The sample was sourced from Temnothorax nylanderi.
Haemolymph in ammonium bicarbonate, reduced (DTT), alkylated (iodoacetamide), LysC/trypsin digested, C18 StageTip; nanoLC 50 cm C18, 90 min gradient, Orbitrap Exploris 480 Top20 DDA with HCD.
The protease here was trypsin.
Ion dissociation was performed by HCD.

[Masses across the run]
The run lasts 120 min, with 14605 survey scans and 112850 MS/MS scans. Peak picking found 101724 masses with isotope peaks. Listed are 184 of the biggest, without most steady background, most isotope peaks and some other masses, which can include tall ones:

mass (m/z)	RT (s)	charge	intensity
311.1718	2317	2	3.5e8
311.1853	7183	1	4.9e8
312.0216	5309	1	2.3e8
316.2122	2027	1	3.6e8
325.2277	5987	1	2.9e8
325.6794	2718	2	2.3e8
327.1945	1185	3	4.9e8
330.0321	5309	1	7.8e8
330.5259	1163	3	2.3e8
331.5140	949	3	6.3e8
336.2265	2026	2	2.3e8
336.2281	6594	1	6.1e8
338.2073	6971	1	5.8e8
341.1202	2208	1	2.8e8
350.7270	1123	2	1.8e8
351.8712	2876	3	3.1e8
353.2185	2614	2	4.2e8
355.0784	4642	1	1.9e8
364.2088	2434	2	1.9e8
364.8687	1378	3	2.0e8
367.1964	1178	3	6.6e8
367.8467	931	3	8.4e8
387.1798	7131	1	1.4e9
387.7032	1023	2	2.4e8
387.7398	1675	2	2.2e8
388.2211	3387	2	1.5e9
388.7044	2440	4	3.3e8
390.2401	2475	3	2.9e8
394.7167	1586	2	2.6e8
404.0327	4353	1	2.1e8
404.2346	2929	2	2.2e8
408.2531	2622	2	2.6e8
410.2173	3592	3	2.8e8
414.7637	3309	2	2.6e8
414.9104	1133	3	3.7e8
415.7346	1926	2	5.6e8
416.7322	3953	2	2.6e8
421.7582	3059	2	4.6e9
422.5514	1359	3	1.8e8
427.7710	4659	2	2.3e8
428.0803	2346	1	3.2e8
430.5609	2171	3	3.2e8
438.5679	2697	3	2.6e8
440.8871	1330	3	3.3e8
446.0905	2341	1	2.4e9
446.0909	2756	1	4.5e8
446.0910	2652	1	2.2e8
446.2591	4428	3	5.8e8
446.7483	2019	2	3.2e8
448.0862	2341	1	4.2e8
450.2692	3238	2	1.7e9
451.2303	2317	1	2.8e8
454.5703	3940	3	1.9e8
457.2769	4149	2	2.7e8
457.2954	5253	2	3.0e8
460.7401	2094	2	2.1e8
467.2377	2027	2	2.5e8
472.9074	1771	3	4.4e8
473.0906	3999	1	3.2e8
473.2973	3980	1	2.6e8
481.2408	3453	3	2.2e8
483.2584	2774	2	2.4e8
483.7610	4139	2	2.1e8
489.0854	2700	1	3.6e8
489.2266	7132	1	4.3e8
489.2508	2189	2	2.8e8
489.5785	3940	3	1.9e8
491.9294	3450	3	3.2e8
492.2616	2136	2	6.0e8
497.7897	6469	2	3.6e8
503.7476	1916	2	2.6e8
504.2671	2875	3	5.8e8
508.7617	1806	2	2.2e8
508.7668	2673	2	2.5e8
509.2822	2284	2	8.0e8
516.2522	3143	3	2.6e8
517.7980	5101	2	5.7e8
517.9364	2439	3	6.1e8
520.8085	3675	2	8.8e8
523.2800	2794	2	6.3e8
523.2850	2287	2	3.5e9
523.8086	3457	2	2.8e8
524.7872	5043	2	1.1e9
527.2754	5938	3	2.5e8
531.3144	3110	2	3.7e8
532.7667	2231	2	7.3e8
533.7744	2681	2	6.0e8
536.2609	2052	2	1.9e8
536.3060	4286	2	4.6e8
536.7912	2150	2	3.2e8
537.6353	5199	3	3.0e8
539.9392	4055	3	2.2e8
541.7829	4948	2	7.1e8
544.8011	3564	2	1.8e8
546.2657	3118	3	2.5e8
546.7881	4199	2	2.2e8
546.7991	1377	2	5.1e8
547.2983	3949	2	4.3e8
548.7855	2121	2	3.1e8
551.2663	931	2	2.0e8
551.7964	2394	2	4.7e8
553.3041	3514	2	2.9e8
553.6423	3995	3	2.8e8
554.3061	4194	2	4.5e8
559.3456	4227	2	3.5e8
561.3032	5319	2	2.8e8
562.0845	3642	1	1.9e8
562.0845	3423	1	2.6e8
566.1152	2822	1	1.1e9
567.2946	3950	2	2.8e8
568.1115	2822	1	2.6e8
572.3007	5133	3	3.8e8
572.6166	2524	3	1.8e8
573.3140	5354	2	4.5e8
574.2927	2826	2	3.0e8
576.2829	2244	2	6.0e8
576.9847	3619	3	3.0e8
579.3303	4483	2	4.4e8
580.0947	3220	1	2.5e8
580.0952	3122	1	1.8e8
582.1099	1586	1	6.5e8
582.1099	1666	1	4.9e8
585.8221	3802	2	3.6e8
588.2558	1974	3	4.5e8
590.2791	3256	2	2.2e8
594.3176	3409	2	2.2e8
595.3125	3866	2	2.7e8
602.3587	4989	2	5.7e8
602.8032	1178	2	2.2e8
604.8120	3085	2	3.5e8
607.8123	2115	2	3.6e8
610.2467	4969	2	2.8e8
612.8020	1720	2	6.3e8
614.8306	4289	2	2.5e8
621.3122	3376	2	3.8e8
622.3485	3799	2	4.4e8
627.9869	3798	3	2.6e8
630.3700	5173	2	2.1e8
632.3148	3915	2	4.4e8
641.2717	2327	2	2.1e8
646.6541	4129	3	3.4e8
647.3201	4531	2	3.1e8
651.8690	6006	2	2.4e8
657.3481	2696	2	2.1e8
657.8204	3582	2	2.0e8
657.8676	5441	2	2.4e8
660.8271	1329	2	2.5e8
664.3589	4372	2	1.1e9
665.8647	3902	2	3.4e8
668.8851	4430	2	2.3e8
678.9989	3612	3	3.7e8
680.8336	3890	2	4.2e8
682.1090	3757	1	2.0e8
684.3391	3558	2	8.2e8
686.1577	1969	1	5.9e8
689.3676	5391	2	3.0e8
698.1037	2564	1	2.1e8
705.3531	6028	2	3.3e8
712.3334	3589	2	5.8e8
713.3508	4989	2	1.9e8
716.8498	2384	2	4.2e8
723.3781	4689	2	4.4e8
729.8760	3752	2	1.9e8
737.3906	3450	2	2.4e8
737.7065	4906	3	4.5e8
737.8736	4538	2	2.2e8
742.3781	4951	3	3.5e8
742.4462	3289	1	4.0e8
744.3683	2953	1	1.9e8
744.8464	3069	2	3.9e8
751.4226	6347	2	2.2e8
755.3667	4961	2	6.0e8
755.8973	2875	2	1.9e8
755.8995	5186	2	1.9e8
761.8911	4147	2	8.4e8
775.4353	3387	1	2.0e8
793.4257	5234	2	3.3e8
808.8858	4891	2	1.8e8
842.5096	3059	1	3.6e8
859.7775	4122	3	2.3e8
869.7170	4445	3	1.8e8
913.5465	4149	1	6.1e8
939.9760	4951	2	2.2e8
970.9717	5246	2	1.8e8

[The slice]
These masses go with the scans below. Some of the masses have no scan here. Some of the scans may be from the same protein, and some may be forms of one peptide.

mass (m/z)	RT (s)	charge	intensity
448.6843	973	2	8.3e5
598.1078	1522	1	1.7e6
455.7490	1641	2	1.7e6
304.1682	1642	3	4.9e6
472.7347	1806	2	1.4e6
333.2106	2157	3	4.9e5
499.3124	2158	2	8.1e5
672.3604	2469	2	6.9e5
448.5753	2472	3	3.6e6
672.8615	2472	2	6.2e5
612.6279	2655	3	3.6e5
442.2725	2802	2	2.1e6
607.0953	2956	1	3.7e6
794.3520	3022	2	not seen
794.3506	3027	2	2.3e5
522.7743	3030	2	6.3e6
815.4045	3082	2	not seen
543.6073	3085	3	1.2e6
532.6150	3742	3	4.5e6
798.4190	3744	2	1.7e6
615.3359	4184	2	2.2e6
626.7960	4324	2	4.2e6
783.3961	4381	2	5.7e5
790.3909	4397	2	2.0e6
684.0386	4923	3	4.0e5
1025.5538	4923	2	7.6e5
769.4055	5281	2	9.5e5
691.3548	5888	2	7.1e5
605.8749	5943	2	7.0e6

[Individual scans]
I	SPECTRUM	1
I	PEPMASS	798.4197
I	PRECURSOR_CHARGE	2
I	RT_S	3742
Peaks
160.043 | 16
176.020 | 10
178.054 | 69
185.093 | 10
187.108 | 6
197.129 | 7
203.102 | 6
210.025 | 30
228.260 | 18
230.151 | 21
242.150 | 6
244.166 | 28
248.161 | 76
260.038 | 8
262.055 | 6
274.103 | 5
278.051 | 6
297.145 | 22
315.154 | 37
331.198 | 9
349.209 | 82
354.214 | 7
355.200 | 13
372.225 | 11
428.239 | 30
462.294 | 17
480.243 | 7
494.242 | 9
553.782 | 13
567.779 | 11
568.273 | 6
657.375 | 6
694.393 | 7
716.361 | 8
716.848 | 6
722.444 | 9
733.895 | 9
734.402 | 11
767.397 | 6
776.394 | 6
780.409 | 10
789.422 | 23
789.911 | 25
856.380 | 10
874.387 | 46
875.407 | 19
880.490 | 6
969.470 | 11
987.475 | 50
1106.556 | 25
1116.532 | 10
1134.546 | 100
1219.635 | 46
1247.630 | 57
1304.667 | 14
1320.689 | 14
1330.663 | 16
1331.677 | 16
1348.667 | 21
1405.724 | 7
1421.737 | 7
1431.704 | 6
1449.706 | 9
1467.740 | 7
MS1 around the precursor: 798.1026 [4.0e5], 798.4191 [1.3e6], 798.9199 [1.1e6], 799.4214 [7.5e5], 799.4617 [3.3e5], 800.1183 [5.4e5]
Leading candidate: EGSVTREDLFITTK
Conf.: near certain, 99%
Other possibilities: none close
Protein: NADP-dependent oxidoreductase domain-containing protein (DBV15_00782, A0A4S2KPW6, Temnothorax longispinosus)
Peak annotations: int. TT-H2O 185.093, int. SV 187.108, int. TT 203.102, y2-H2O 230.151, y2 248.161, b3 274.103, y3-H2O 331.198, y3 349.209, y4 462.294, b9²⁺ 494.242, b10²⁺ 567.779, b13-H2O²⁺ 716.361, b13-NH3²⁺ 716.848, y6 722.444, y13²⁺ 733.895, y13²⁺+i 734.402, parent-H2O²⁺ 789.422, parent-NH3²⁺ 789.911, b8-H2O 856.380, b8 874.387, b9-H2O 969.470, b9 987.475, a10 1106.556, b10-H2O 1116.532, b10 1134.546, a11 1219.635, b11 1247.630, a12 1320.689, b12-H2O 1330.663, b12-H2O+i 1331.677, b12 1348.667, a13 1421.737, b13-H2O 1431.704, b13 1449.706

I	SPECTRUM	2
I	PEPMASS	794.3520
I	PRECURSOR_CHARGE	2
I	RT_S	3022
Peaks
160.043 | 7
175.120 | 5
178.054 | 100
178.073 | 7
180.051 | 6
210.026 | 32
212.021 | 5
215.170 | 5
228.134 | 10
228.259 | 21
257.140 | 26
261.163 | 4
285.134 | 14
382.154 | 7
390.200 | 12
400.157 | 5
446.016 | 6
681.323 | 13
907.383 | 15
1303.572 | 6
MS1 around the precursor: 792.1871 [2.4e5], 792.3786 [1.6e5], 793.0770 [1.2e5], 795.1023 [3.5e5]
Leading candidate: HFDC[+57.0215]AYIYQNEK
Conf.: likely, 80%
Other possibilities: none close
Protein: NADP-dependent oxidoreductase domain-containing protein (DBV15_00782, A0A4S2KPW6, Temnothorax longispinosus), if the peptide is right
Peak annotations: a2 257.140, b2 285.134, b3-H2O 382.154, y3 390.200, b3 400.157, y5 681.323, b7 907.383, y10 1303.572

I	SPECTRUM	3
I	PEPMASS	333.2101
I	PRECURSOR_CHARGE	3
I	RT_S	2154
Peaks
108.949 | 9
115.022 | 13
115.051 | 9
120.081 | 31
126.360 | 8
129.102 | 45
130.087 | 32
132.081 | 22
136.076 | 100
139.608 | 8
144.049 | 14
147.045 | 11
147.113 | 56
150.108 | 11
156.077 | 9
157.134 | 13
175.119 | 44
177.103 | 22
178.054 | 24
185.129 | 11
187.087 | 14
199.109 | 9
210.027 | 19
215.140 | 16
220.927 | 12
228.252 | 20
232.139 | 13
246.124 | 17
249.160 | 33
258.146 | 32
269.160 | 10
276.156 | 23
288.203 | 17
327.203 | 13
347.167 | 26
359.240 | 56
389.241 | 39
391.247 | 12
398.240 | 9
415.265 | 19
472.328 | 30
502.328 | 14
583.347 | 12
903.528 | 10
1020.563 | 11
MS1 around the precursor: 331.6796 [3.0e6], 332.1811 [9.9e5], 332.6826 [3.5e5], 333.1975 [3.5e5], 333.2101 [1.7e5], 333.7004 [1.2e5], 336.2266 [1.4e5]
Leading candidate: KTPAQIALR
Conf.: near certain, 99%
Other possibilities: none close
Protein: NADP-dependent oxidoreductase domain-containing protein (DBV15_00782, A0A4S2KPW6, Temnothorax longispinosus)
Peak annotations: y1 175.119, y2 288.203, b3 327.203, y3 359.240, b4 398.240, y4 472.328

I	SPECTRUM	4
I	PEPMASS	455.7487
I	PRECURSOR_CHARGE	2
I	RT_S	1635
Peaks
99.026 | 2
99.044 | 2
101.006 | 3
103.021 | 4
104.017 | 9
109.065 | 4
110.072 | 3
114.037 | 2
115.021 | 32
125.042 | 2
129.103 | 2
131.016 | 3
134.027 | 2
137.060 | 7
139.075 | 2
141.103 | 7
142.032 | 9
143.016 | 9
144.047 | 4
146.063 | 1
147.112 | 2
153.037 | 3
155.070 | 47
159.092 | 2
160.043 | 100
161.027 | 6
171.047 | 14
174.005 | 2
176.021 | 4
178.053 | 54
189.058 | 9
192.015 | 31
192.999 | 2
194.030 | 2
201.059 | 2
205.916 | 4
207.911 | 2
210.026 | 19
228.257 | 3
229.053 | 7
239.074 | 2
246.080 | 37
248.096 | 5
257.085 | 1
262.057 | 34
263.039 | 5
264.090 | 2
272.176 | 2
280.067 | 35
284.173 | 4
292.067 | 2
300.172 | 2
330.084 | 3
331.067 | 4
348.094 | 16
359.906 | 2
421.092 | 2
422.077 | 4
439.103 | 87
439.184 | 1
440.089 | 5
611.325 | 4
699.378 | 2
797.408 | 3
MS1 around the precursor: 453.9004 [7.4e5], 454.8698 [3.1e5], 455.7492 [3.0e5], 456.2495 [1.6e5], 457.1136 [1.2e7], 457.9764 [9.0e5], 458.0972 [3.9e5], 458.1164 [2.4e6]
Leading candidate: LWNNVHK
Conf.: very likely, 90%
Other possibilities: none close
Protein: NADP-dependent oxidoreductase domain-containing protein (DBV15_00782, A0A4S2KPW6, Temnothorax longispinosus)
Peak annotations: immonium H 110.072, y1-H2O 129.103, y1 147.112, immonium W 159.092, a2 272.176, y2 284.173, b2 300.172, y5 611.325, y6 797.408

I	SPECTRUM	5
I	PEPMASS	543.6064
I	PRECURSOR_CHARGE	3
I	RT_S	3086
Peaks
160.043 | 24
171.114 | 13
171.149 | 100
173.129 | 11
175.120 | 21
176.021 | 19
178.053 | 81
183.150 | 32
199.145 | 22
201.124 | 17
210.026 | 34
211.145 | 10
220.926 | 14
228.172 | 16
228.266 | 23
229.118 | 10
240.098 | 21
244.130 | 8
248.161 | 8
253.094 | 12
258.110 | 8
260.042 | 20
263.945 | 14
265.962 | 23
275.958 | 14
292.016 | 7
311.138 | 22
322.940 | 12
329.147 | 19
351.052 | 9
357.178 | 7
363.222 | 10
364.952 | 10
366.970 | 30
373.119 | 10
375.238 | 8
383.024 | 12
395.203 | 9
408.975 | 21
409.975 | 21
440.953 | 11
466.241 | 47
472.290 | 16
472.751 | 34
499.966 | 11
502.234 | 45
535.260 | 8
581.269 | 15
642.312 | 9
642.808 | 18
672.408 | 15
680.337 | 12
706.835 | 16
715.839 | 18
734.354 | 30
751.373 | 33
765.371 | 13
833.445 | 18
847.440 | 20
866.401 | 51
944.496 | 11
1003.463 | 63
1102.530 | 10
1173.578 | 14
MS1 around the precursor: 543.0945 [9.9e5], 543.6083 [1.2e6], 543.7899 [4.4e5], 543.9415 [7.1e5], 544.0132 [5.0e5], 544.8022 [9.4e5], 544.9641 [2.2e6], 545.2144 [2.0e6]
Leading candidate: VVEQAVHDAVDAGYR
Conf.: near certain, 99%
Other possibilities: none close
Protein: NADP-dependent oxidoreductase domain-containing protein (DBV15_00782, A0A4S2KPW6, Temnothorax longispinosus)
Peak annotations: int. AV 171.114, a2 171.149, y1 175.120, b2 199.145, int. VE-CO 201.124, int. VE 229.118, int. EQ-H2O 240.098, int. HD 253.094, int. EQ 258.110, int. EQA-H2O 311.138, int. EQA 329.147, int. VEQ 357.178, y3 395.203, y4 466.241, y9²⁺ 502.234, y5 581.269, y12-H2O²⁺ 642.312, y12-NH3²⁺ 642.808, y6 680.337, y13-H2O²⁺ 706.835, y13²⁺ 715.839, y7-NH3 734.354, y7 751.373, y14²⁺ 765.371, y8 866.401, y9 1003.463, y10 1102.530, y11 1173.578

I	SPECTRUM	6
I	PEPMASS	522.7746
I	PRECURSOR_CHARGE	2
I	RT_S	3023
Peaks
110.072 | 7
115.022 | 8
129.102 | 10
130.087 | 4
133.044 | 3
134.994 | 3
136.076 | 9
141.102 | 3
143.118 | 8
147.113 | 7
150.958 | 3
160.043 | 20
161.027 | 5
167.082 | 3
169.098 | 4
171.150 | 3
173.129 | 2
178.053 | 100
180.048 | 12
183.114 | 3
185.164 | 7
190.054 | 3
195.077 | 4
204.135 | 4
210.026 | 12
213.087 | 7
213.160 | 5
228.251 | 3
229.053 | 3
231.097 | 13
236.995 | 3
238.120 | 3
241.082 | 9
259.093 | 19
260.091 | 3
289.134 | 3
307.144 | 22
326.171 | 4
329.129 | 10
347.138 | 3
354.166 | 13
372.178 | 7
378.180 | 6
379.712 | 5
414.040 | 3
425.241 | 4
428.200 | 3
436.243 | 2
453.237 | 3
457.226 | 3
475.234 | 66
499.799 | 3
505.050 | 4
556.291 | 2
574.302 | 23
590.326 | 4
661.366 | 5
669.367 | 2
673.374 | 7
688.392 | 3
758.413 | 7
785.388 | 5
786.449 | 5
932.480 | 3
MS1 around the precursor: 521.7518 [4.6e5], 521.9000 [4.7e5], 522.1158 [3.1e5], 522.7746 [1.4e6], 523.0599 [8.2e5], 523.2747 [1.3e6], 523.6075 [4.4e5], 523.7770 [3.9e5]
Leading candidate: EELVVPAC[+57.0215]K
Conf.: near certain, 99%
Other possibilities: none close
Protein: NADP-dependent oxidoreductase domain-containing protein (DBV15_00782, A0A4S2KPW6, Temnothorax longispinosus)
Peak annotations: y1-H2O 129.102, y1-NH3 130.087, immonium C(cam) 133.044, y1 147.113, a2 231.097, y4²⁺ 238.120, b2-H2O 241.082, b2 259.093, y2-H2O 289.134, y2 307.144, int. PAC[+57.0215] 329.129, b3-H2O 354.166, b3 372.178, y3 378.180, int. VPAC[+57.0215] 428.200, b4-H2O 453.237, y4-H2O 457.226, y4 475.234, y5 574.302, y6 673.374, y7 786.449

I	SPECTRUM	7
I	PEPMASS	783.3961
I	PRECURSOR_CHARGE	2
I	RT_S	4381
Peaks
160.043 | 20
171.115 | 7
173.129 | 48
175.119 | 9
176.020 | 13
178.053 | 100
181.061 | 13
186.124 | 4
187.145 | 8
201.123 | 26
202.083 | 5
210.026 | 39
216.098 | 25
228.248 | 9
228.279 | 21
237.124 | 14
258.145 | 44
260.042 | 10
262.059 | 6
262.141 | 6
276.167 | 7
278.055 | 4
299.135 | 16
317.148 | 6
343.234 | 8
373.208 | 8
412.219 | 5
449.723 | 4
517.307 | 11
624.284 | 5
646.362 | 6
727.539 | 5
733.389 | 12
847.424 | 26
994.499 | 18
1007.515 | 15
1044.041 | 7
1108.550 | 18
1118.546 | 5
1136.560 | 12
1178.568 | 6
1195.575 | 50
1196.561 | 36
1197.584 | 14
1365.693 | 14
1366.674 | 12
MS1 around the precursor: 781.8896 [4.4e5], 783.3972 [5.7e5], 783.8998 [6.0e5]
Leading candidate: SIGISNFNSEQITR
Conf.: very likely, 90%
Other possibilities: none close
Protein: NADP-dependent oxidoreductase domain-containing protein (DBV15_00782, A0A4S2KPW6, Temnothorax longispinosus)
Peak annotations: a2 173.129, y1 175.119, b2 201.123, b3 258.145, y2 276.167, y4 517.307, y5 646.362, y6 733.389, y7 847.424, y8 994.499, y9 1108.550, y10 1195.575, y12 1365.693

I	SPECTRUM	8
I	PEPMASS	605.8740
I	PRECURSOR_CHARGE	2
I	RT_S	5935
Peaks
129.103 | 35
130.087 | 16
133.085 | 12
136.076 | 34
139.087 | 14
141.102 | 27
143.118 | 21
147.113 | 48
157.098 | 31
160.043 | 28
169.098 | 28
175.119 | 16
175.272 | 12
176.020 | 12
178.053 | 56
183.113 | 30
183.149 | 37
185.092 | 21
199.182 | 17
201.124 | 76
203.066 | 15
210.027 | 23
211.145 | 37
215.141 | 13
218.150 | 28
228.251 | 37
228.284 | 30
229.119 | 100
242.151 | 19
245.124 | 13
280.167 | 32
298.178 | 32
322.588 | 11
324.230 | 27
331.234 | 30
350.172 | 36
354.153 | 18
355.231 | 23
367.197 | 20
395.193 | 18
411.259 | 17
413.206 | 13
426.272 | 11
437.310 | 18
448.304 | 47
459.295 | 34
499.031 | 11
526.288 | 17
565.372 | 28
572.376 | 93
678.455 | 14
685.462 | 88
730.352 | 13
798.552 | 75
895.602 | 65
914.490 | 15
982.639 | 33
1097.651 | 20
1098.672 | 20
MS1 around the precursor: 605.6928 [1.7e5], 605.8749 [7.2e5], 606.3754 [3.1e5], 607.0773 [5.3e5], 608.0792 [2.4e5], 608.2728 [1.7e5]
Leading candidate: LDSPLILQLAK
Conf.: near certain, 99%
Other possibilities: none close
Protein: NADP-dependent oxidoreductase domain-containing protein (DBV15_00782, A0A4S2KPW6, Temnothorax longispinosus)
Peak annotations: y1-H2O 129.103, y1-NH3 130.087, y1 147.113, int. SP-CO 157.098, int. PL-CO 183.149, int. SP 185.092, a2 201.124, int. DS 203.066, int. PL 211.145, y2 218.150, b2 229.119, int. LQ 242.151, int. SPL-H2O 280.167, int. SPL 298.178, int. PLI 324.230, y3 331.234, b4-H2O 395.193, int. SPLI 411.259, b4 413.206, int. LQLA 426.272, int. PLIL 437.310, y8²⁺ 448.304, y4 459.295, b5 526.288, int. PLILQ 565.372, y5 572.376, int. PLILQL 678.455, y6 685.462, y7 798.552, y8 895.602, y9 982.639, y10 1097.651

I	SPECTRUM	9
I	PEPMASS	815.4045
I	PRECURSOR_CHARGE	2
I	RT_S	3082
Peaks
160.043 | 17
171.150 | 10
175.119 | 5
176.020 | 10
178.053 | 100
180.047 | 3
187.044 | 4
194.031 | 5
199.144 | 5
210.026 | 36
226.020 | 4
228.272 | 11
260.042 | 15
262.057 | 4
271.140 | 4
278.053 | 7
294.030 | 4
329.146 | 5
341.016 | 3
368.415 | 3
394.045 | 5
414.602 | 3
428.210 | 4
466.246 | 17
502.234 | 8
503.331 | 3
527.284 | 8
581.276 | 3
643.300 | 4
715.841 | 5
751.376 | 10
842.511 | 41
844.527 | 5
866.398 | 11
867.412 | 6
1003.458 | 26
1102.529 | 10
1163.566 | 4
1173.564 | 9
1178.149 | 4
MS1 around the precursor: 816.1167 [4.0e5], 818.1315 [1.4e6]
Leading candidate: VVEQAVHDAVDAGYR via the M+1 peak
Conf.: near certain, 99%
Other possibilities: none close
Protein: NADP-dependent oxidoreductase domain-containing protein (DBV15_00782, A0A4S2KPW6, Temnothorax longispinosus)
Peak annotations: a2 171.150, y1 175.119, b2 199.144, int. EQA 329.146, y4 466.246, y9²⁺ 502.234, b5 527.284, y5 581.276, y13²⁺ 715.841, y7 751.376, y8 866.398, y9 1003.458, y10 1102.529, b11 1163.566, y11 1173.564

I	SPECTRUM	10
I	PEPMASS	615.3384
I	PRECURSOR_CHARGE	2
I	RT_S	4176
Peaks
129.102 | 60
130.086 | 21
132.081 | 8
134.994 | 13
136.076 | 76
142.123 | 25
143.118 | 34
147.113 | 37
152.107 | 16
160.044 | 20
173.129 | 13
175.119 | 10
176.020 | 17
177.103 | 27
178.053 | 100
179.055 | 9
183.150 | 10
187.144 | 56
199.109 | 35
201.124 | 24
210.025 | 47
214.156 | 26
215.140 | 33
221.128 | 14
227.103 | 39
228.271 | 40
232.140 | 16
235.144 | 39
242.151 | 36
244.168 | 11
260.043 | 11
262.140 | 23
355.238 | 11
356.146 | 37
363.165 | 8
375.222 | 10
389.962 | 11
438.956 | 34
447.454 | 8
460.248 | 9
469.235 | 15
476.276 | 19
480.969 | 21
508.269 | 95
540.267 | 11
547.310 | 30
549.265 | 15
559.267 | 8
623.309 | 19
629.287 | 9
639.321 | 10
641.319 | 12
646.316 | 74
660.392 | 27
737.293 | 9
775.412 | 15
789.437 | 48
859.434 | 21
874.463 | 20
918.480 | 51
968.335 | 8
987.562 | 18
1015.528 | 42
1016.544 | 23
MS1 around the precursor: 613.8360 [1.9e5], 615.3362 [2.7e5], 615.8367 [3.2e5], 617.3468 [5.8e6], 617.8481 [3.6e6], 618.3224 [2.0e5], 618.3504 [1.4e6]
Leading candidate: LTPEEIATIDK
Conf.: near certain, 99%
Other possibilities: none close
Protein: NADP-dependent oxidoreductase domain-containing protein (DBV15_00782, A0A4S2KPW6, Temnothorax longispinosus)
Peak annotations: y1-H2O 129.102, y1-NH3 130.086, y1 147.113, a2 187.144, b2 215.140, y2 262.140, int. PEE 356.146, y3 375.222, y4 476.276, y9²⁺ 508.269, int. PEEIA 540.267, y5 547.310, y6 660.392, y7 789.437, y8 918.480, y9 1015.528

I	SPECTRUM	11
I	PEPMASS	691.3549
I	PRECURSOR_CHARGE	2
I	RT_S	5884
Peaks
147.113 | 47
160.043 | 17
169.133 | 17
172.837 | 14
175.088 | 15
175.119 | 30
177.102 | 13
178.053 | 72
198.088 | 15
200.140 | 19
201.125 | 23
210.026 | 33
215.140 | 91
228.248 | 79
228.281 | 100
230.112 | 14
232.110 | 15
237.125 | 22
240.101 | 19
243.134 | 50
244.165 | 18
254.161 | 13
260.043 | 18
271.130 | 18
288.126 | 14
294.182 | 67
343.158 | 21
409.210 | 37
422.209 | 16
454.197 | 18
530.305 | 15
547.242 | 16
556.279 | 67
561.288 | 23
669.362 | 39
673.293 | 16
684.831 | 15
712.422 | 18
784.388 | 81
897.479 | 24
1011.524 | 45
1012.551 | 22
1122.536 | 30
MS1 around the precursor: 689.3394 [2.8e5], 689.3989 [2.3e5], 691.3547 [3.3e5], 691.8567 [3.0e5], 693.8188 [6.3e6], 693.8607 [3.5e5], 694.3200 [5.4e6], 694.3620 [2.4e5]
Leading candidate: IEQNIDIFDFK
Conf.: near certain, 99%
Other possibilities: none close
Protein: NADP-dependent oxidoreductase domain-containing protein (DBV15_00782, A0A4S2KPW6, Temnothorax longispinosus)
Peak annotations: y1 147.113, a2 215.140, b2 243.134, y2 294.182, y3 409.210, y4 556.279, y9-H2O²⁺ 561.288, y5 669.362, y6 784.388, y7 897.479, y8 1011.524

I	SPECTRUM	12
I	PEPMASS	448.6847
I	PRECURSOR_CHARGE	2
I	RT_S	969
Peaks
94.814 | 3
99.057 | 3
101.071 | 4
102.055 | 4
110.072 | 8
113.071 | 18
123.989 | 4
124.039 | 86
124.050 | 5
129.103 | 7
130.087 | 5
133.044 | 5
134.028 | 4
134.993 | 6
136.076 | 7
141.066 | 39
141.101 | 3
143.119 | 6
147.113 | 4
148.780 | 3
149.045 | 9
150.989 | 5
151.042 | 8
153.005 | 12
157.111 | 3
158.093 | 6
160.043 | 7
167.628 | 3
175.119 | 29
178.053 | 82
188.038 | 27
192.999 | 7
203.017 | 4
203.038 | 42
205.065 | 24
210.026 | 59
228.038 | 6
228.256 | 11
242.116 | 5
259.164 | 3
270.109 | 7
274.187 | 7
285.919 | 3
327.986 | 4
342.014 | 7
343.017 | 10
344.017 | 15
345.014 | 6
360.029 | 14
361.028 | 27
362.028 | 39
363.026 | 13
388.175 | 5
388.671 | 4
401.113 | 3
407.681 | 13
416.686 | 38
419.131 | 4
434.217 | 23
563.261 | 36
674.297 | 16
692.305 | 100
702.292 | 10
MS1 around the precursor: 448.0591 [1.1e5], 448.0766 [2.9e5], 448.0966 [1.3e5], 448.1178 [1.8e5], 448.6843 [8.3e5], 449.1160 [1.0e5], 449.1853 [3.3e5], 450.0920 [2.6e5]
Leading candidate: GM[+15.9949]EEC[+57.0215]VR
Conf.: near certain, 99%
Other possibilities: none close
Protein: NADP-dependent oxidoreductase domain-containing protein (DBV15_00782, A0A4S2KPW6, Temnothorax longispinosus)
Peak annotations: immonium E 102.055, immonium C(cam) 133.044, b2-CH4SO 141.066, y1-NH3 158.093, y1 175.119, b2 205.065, b3-CH4SO 270.109, y2 274.187, parent-CH4SO²⁺ 416.686, y3 434.217, y4 563.261, y5-H2O 674.297, y5 692.305

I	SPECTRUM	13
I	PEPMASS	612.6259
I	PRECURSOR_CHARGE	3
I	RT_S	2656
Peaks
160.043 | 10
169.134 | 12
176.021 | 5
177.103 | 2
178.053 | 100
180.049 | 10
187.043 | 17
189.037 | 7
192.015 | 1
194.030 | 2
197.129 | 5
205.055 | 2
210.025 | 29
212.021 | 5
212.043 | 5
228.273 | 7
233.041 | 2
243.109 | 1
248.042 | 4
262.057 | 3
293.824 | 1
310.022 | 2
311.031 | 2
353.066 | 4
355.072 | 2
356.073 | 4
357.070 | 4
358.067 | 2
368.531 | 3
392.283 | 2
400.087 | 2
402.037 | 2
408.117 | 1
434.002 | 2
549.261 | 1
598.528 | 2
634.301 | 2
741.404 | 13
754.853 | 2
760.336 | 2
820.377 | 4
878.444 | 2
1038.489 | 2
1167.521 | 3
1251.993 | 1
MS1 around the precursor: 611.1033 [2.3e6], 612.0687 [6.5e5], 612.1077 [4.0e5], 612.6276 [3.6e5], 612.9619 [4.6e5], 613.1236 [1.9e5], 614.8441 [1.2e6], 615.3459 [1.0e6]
Leading candidate: PVMNQVEC[+57.0215]HPNLNQR
Conf.: very likely, 90%
Other possibilities: none close
Protein: NADP-dependent oxidoreductase domain-containing protein (DBV15_00782, A0A4S2KPW6, Temnothorax longispinosus)
Peak annotations: a2 169.134, b2 197.129, y6 741.404, y12²⁺ 754.853, y13²⁺ 820.377, y7 878.444, y8 1038.489, y9 1167.521

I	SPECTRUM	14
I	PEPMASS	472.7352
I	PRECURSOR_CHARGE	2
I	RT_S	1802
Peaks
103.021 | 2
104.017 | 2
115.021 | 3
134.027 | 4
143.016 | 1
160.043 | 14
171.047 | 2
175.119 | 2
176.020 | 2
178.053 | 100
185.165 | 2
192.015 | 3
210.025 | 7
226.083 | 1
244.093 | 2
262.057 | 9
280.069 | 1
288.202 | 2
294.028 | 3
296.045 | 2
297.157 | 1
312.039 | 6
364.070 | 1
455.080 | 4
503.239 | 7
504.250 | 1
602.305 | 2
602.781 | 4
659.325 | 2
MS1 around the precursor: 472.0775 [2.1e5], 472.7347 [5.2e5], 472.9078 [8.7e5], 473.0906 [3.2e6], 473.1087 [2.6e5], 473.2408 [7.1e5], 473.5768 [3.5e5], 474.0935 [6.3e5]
Leading candidate: ENVVPAC[+57.0215]R
Conf.: very likely, 90%
Other possibilities: none close
Protein: NADP-dependent oxidoreductase domain-containing protein (DBV15_00782, A0A4S2KPW6, Temnothorax longispinosus)
Peak annotations: y1 175.119, b2-H2O 226.083, b2 244.093, y4 503.239, y5 602.305

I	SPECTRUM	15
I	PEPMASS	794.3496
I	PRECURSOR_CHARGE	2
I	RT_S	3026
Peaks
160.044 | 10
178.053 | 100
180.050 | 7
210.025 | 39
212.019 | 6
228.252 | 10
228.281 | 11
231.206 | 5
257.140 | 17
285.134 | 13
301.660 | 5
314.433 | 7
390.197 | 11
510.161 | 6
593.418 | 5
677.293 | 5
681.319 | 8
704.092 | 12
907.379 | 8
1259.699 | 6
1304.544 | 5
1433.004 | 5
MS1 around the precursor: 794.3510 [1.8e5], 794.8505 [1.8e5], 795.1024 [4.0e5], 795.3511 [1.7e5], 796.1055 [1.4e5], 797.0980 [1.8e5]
Leading candidate: HFDC[+57.0215]AYIYQNEK
Conf.: likely, 80%
Other possibilities: none close
Protein: NADP-dependent oxidoreductase domain-containing protein (DBV15_00782, A0A4S2KPW6, Temnothorax longispinosus), if the peptide is right
Peak annotations: a2 257.140, b2 285.134, y3 390.197, y5 681.319, b7 907.379

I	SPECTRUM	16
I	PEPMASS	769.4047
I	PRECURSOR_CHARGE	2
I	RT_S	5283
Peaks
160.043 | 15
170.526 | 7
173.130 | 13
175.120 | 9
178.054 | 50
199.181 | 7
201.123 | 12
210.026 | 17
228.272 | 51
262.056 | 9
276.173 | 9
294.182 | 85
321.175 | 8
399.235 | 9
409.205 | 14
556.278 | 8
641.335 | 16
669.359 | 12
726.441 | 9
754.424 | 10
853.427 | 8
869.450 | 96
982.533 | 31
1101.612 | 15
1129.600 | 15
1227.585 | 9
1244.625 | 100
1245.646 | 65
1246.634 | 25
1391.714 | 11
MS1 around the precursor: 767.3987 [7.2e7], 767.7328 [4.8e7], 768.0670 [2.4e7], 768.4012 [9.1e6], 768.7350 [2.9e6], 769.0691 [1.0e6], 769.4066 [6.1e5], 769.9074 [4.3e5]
Compared with scan 11, the neutral mass is about 156.10 Da heavier. Shared peaks include that scan's y2, y3, y4 and y5. Shifted by that mass: that scan's b2 to 399.235 (b3 here).
Leading candidate: RIEQNIDIFDFK
Conf.: near certain, 99%
Other possibilities: none close
Protein: NADP-dependent oxidoreductase domain-containing protein (DBV15_00782, A0A4S2KPW6, Temnothorax longispinosus)
Peak annotations: y2-H2O 276.173, y2 294.182, b3 399.235, y3 409.205, y4 556.278, b5 641.335, y5 669.359, b6 754.424, b7 869.450, b8 982.533, a9 1101.612, b9 1129.600, b10-NH3 1227.585, b10 1244.625, b11 1391.714

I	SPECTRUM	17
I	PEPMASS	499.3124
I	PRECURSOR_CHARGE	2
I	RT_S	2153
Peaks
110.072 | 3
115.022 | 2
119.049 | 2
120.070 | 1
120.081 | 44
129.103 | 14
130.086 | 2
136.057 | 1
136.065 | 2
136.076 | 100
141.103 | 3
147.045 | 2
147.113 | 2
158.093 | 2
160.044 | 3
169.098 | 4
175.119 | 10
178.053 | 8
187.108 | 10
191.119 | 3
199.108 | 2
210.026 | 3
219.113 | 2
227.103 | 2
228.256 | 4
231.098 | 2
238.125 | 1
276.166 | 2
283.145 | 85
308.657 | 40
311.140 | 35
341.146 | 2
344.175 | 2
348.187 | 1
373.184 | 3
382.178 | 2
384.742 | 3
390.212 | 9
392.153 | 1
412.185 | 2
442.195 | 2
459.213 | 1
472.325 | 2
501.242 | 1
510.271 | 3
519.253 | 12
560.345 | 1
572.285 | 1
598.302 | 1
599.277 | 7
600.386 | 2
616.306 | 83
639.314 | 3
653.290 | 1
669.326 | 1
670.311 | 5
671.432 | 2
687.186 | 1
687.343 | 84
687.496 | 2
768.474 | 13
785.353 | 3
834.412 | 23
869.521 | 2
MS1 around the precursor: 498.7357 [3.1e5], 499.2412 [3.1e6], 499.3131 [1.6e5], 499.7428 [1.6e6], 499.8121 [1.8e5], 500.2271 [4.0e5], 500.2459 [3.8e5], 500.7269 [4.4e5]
Leading candidate: KTPAQIALR
Conf.: very likely, 90%
Other possibilities: none close
Protein: NADP-dependent oxidoreductase domain-containing protein (DBV15_00782, A0A4S2KPW6, Temnothorax longispinosus)
Peak annotations: y1-NH3 158.093, y1 175.119, y7²⁺ 384.742, y4 472.325, y5 600.386, y7 768.474, y8 869.521
Another precursor seems to contribute: YFAPENTR, charge 2, m/z 499.24; its peaks: y2 276.166, b2 311.140, b3 382.178, y3 390.212, y4 519.253, y5 616.306, y6 687.343, y7 834.412

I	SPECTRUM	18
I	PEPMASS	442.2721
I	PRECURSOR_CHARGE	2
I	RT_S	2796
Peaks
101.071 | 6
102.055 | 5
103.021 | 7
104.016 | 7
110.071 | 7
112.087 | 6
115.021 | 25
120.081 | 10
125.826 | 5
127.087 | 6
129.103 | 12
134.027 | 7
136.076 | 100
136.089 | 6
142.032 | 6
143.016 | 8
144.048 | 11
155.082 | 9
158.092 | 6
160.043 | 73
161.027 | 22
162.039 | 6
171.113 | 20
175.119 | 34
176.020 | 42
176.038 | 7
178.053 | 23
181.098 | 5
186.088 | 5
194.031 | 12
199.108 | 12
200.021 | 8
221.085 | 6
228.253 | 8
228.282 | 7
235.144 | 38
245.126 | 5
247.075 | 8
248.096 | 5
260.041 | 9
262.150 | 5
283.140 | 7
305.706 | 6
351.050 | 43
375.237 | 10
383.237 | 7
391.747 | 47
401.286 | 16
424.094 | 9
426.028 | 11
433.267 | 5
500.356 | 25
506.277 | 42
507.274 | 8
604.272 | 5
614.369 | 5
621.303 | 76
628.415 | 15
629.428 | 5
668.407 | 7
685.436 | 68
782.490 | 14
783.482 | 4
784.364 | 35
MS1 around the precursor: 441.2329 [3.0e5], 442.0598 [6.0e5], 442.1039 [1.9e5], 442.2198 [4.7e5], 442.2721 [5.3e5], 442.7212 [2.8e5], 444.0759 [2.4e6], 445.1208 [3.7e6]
Leading candidate: TPGQVILR
Conf.: near certain, 99%
Other possibilities: none close
Protein: NADP-dependent oxidoreductase domain-containing protein (DBV15_00782, A0A4S2KPW6, Temnothorax longispinosus)
Peak annotations: immonium Q 101.071, immonium R-NH3 112.087, y1-NH3 158.092, a2 171.113, y1 175.119, b2-H2O 181.098, b2 199.108, int. PGQ 283.140, y7-NH3²⁺ 383.237, y7²⁺ 391.747, y3 401.286, parent-H2O²⁺ 433.267, y4 500.356, y5 628.415, y6-NH3 668.407, y6 685.436, y7 782.490

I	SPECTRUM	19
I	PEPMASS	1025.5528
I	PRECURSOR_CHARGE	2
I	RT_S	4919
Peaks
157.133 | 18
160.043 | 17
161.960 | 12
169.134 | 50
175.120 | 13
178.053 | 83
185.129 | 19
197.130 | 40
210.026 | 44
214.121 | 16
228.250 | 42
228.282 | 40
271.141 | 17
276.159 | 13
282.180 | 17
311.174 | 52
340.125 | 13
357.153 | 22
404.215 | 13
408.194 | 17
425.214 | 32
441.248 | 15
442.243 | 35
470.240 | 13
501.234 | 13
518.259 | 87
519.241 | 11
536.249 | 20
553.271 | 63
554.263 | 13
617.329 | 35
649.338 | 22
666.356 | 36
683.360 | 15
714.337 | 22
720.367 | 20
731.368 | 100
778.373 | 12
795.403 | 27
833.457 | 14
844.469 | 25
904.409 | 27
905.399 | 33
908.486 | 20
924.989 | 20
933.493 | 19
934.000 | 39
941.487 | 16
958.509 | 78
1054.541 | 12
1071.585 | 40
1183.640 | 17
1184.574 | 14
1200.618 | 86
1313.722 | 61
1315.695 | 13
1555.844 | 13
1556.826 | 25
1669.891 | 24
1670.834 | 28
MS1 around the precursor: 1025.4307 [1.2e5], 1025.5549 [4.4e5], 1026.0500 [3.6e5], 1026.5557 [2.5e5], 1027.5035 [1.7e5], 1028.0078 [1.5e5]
Leading candidate: IAPVNNQIEININVNQEK
Conf.: near certain, 99%
Other possibilities: none close
Protein: NADP-dependent oxidoreductase domain-containing protein (DBV15_00782, A0A4S2KPW6, Temnothorax longispinosus)
Peak annotations: a2 157.133, int. PV-CO 169.134, b2 185.129, int. PV 197.130, int. VN 214.121, y2 276.159, b3 282.180, int. PVN 311.174, int. NNQ 357.153, y3 404.215, int. PVNN 425.214, int. NINV 441.248, int. NNQI 470.240, y4-NH3 501.234, y4 518.259, int. PVNNQ 553.271, y5 617.329, int. PVNNQI 666.356, y6-NH3 714.337, b7-NH3 720.367, y6 731.368, b8-NH3 833.457, y7 844.469, y16-NH3²⁺ 924.989, y16²⁺ 933.493, y16²⁺+i 934.000, y8-NH3 941.487, y8 958.509, y9-NH3 1054.541, y9 1071.585, y10 1200.618, y11 1313.722

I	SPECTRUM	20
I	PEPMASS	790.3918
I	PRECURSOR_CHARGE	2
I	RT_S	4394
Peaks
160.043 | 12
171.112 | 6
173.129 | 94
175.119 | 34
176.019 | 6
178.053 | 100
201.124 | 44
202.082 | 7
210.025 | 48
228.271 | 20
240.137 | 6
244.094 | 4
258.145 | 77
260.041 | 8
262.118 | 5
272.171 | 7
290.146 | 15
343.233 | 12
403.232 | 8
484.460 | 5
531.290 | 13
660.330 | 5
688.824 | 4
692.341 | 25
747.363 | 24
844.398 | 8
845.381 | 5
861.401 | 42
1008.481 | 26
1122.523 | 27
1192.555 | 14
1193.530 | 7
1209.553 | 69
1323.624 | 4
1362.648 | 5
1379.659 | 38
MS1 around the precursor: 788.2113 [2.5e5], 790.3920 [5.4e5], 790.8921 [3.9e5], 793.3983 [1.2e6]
Leading candidate: SIGLSNFNSEQIDR
Conf.: near certain, 99%
Other possibilities: none close
Protein: NADP-dependent oxidoreductase domain-containing protein (DBV15_00782, A0A4S2KPW6, Temnothorax longispinosus)
Peak annotations: int. IG 171.112, a2 173.129, y1 175.119, b2 201.124, int. SN 202.082, b3-H2O 240.137, b3 258.145, int. NF 262.118, y2 290.146, y3 403.232, y4 531.290, y5 660.330, y6 747.363, y7 861.401, y8 1008.481, y9 1122.523, y10 1209.553, y12 1379.659

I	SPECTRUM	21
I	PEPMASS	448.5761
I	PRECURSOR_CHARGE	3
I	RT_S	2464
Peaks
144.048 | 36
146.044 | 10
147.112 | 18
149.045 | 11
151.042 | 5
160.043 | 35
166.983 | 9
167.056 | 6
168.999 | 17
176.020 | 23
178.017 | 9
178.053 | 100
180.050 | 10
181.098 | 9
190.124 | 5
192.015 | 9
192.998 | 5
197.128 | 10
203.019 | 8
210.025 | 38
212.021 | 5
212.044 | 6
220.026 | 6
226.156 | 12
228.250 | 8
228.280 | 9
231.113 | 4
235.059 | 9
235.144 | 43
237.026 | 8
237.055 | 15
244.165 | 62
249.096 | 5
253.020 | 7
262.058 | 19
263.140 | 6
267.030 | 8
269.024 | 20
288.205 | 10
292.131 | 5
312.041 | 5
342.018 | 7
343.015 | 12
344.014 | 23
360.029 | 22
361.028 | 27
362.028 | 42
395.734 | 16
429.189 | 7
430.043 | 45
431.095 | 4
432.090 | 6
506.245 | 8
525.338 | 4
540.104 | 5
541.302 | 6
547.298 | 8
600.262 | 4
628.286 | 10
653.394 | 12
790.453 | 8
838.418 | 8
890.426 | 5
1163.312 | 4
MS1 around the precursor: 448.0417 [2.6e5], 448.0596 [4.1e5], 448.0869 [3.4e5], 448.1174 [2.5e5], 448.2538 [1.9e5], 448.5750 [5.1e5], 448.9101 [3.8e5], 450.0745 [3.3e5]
Leading candidate: YVYQHGAAPIPK
Conf.: near certain, 99%
Other possibilities: none close
Protein: NADP-dependent oxidoreductase domain-containing protein (DBV15_00782, A0A4S2KPW6, Temnothorax longispinosus)
Peak annotations: y1 147.112, y2-H2O 226.156, a2 235.144, y2 244.165, b2 263.140, y8²⁺ 395.734, y5 525.338, y10²⁺ 541.302, y7 653.394, y8 790.453, b8 890.426

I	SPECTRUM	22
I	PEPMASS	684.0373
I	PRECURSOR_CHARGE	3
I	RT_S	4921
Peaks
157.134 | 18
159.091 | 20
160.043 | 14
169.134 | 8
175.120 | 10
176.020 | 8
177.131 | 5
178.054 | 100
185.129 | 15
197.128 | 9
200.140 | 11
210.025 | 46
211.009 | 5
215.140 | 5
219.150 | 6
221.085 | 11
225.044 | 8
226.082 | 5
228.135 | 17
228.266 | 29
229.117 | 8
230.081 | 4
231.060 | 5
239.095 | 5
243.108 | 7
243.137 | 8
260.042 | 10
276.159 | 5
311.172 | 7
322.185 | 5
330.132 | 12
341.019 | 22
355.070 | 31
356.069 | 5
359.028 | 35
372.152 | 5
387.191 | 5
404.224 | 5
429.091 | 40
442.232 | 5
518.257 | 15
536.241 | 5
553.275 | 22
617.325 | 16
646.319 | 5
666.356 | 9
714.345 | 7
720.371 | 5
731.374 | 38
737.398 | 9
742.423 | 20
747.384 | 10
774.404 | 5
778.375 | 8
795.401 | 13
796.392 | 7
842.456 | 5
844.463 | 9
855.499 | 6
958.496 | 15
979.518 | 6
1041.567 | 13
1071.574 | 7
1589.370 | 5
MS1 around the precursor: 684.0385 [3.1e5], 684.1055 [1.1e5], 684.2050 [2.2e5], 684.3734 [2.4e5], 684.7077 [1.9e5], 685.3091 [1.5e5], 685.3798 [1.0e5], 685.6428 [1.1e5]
Same neutral mass as scan 19, in a different charge state and at about the same time. Recurring here: that scan's b2, y2, y4, y5, y6, y7, y8 and y9.
Leading candidate: IAPVNNQIEININVNQEK
Conf.: near certain, 99%
Other possibilities: none close
Protein: NADP-dependent oxidoreductase domain-containing protein (DBV15_00782, A0A4S2KPW6, Temnothorax longispinosus)
Peak annotations: a2 157.134, b2 185.129, y2 276.159, int. PVN 311.172, int. NQE 372.152, y3-NH3 387.191, y4 518.257, int. PVNNQ 553.275, y5 617.325, int. PVNNQI 666.356, y6-NH3 714.345, b7-NH3 720.371, y6 731.374, b7 737.398, y7 844.463, y8 958.496, b9 979.518, y9 1071.574

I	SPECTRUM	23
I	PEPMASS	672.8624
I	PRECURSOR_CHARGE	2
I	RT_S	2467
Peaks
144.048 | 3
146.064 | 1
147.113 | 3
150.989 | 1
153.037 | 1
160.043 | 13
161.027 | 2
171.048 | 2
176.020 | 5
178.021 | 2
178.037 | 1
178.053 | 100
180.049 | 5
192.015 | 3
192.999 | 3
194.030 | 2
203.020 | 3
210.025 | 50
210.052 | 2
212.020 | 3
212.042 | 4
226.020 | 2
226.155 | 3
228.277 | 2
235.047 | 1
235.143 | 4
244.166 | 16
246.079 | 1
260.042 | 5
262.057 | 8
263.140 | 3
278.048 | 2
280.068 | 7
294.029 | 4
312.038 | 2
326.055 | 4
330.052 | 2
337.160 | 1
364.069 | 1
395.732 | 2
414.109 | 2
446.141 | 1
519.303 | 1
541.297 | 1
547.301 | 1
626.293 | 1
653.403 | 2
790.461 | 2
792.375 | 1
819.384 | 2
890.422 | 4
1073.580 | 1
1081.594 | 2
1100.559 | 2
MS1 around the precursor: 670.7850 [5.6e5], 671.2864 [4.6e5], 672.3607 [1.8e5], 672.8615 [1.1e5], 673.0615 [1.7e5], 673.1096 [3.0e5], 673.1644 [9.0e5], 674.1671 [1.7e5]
Leading candidate: YVYQHGAAPIPK via the M+1 peak
Conf.: very likely, 90%
Other possibilities: none close
Protein: NADP-dependent oxidoreductase domain-containing protein (DBV15_00782, A0A4S2KPW6, Temnothorax longispinosus)
Peak annotations: y1 147.113, y2-H2O 226.155, a2 235.143, y2 244.166, b2 263.140, y8²⁺ 395.732, y10²⁺ 541.297, y7 653.403, y8 790.461, b7 819.384, b8 890.422, y10 1081.594, b10 1100.559

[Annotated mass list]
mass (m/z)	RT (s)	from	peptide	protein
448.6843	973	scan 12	GM[+15.9949]EEC[+57.0215]VR	NADP-dependent oxidoreductase domain-containing protein (A0A4S2KPW6)
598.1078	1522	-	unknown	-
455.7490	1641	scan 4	LWNNVHK	NADP-dependent oxidoreductase domain-containing protein (A0A4S2KPW6)
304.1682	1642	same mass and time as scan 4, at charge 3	LWNNVHK	NADP-dependent oxidoreductase domain-containing protein (A0A4S2KPW6)
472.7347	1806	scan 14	ENVVPAC[+57.0215]R	NADP-dependent oxidoreductase domain-containing protein (A0A4S2KPW6)
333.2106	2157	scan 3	KTPAQIALR	NADP-dependent oxidoreductase domain-containing protein (A0A4S2KPW6)
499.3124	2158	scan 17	KTPAQIALR	NADP-dependent oxidoreductase domain-containing protein (A0A4S2KPW6)
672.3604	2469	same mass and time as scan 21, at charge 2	YVYQHGAAPIPK	NADP-dependent oxidoreductase domain-containing protein (A0A4S2KPW6)
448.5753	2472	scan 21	YVYQHGAAPIPK	NADP-dependent oxidoreductase domain-containing protein (A0A4S2KPW6)
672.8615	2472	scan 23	YVYQHGAAPIPK via the M+1 peak	NADP-dependent oxidoreductase domain-containing protein (A0A4S2KPW6)
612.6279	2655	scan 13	PVMNQVEC[+57.0215]HPNLNQR	NADP-dependent oxidoreductase domain-containing protein (A0A4S2KPW6)
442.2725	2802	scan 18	TPGQVILR	NADP-dependent oxidoreductase domain-containing protein (A0A4S2KPW6)
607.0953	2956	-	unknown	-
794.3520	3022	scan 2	HFDC[+57.0215]AYIYQNEK (uncertain)	NADP-dependent oxidoreductase domain-containing protein (A0A4S2KPW6), if the peptide is right
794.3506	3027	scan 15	HFDC[+57.0215]AYIYQNEK (uncertain)	NADP-dependent oxidoreductase domain-containing protein (A0A4S2KPW6), if the peptide is right
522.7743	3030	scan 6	EELVVPAC[+57.0215]K	NADP-dependent oxidoreductase domain-containing protein (A0A4S2KPW6)
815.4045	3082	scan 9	VVEQAVHDAVDAGYR via the M+1 peak	NADP-dependent oxidoreductase domain-containing protein (A0A4S2KPW6)
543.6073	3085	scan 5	VVEQAVHDAVDAGYR	NADP-dependent oxidoreductase domain-containing protein (A0A4S2KPW6)
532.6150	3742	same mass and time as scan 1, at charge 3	EGSVTREDLFITTK	NADP-dependent oxidoreductase domain-containing protein (A0A4S2KPW6)
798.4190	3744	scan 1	EGSVTREDLFITTK	NADP-dependent oxidoreductase domain-containing protein (A0A4S2KPW6)
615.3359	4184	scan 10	LTPEEIATIDK	NADP-dependent oxidoreductase domain-containing protein (A0A4S2KPW6)
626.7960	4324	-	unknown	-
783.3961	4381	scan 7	SIGISNFNSEQITR	NADP-dependent oxidoreductase domain-containing protein (A0A4S2KPW6)
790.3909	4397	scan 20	SIGLSNFNSEQIDR	NADP-dependent oxidoreductase domain-containing protein (A0A4S2KPW6)
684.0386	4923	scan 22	IAPVNNQIEININVNQEK	NADP-dependent oxidoreductase domain-containing protein (A0A4S2KPW6)
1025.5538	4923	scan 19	IAPVNNQIEININVNQEK	NADP-dependent oxidoreductase domain-containing protein (A0A4S2KPW6)
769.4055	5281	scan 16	RIEQNIDIFDFK	NADP-dependent oxidoreductase domain-containing protein (A0A4S2KPW6)
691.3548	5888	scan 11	IEQNIDIFDFK	NADP-dependent oxidoreductase domain-containing protein (A0A4S2KPW6)
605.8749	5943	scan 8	LDSPLILQLAK	NADP-dependent oxidoreductase domain-containing protein (A0A4S2KPW6)

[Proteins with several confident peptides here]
- Scans 1, 3, 4, 5, 6, 7, 8, 9, 10, 11, 12, 13, 14, 16, 17, 18, 19, 20, 21, 22 and 23: 17 peptides of NADP-dependent oxidoreductase domain-containing protein (DBV15_00782, A0A4S2KPW6, Temnothorax longispinosus). These scans cover residues 7-21, 67-74, 125-131, 137-150, 159-173, 224-231, 235-257, 307-320, 328-336, 398-411, 418-435, 466-476, 480-488, 591-597 and 759-770 of its 1430 residues. Scans 2 and 15 may belong here too.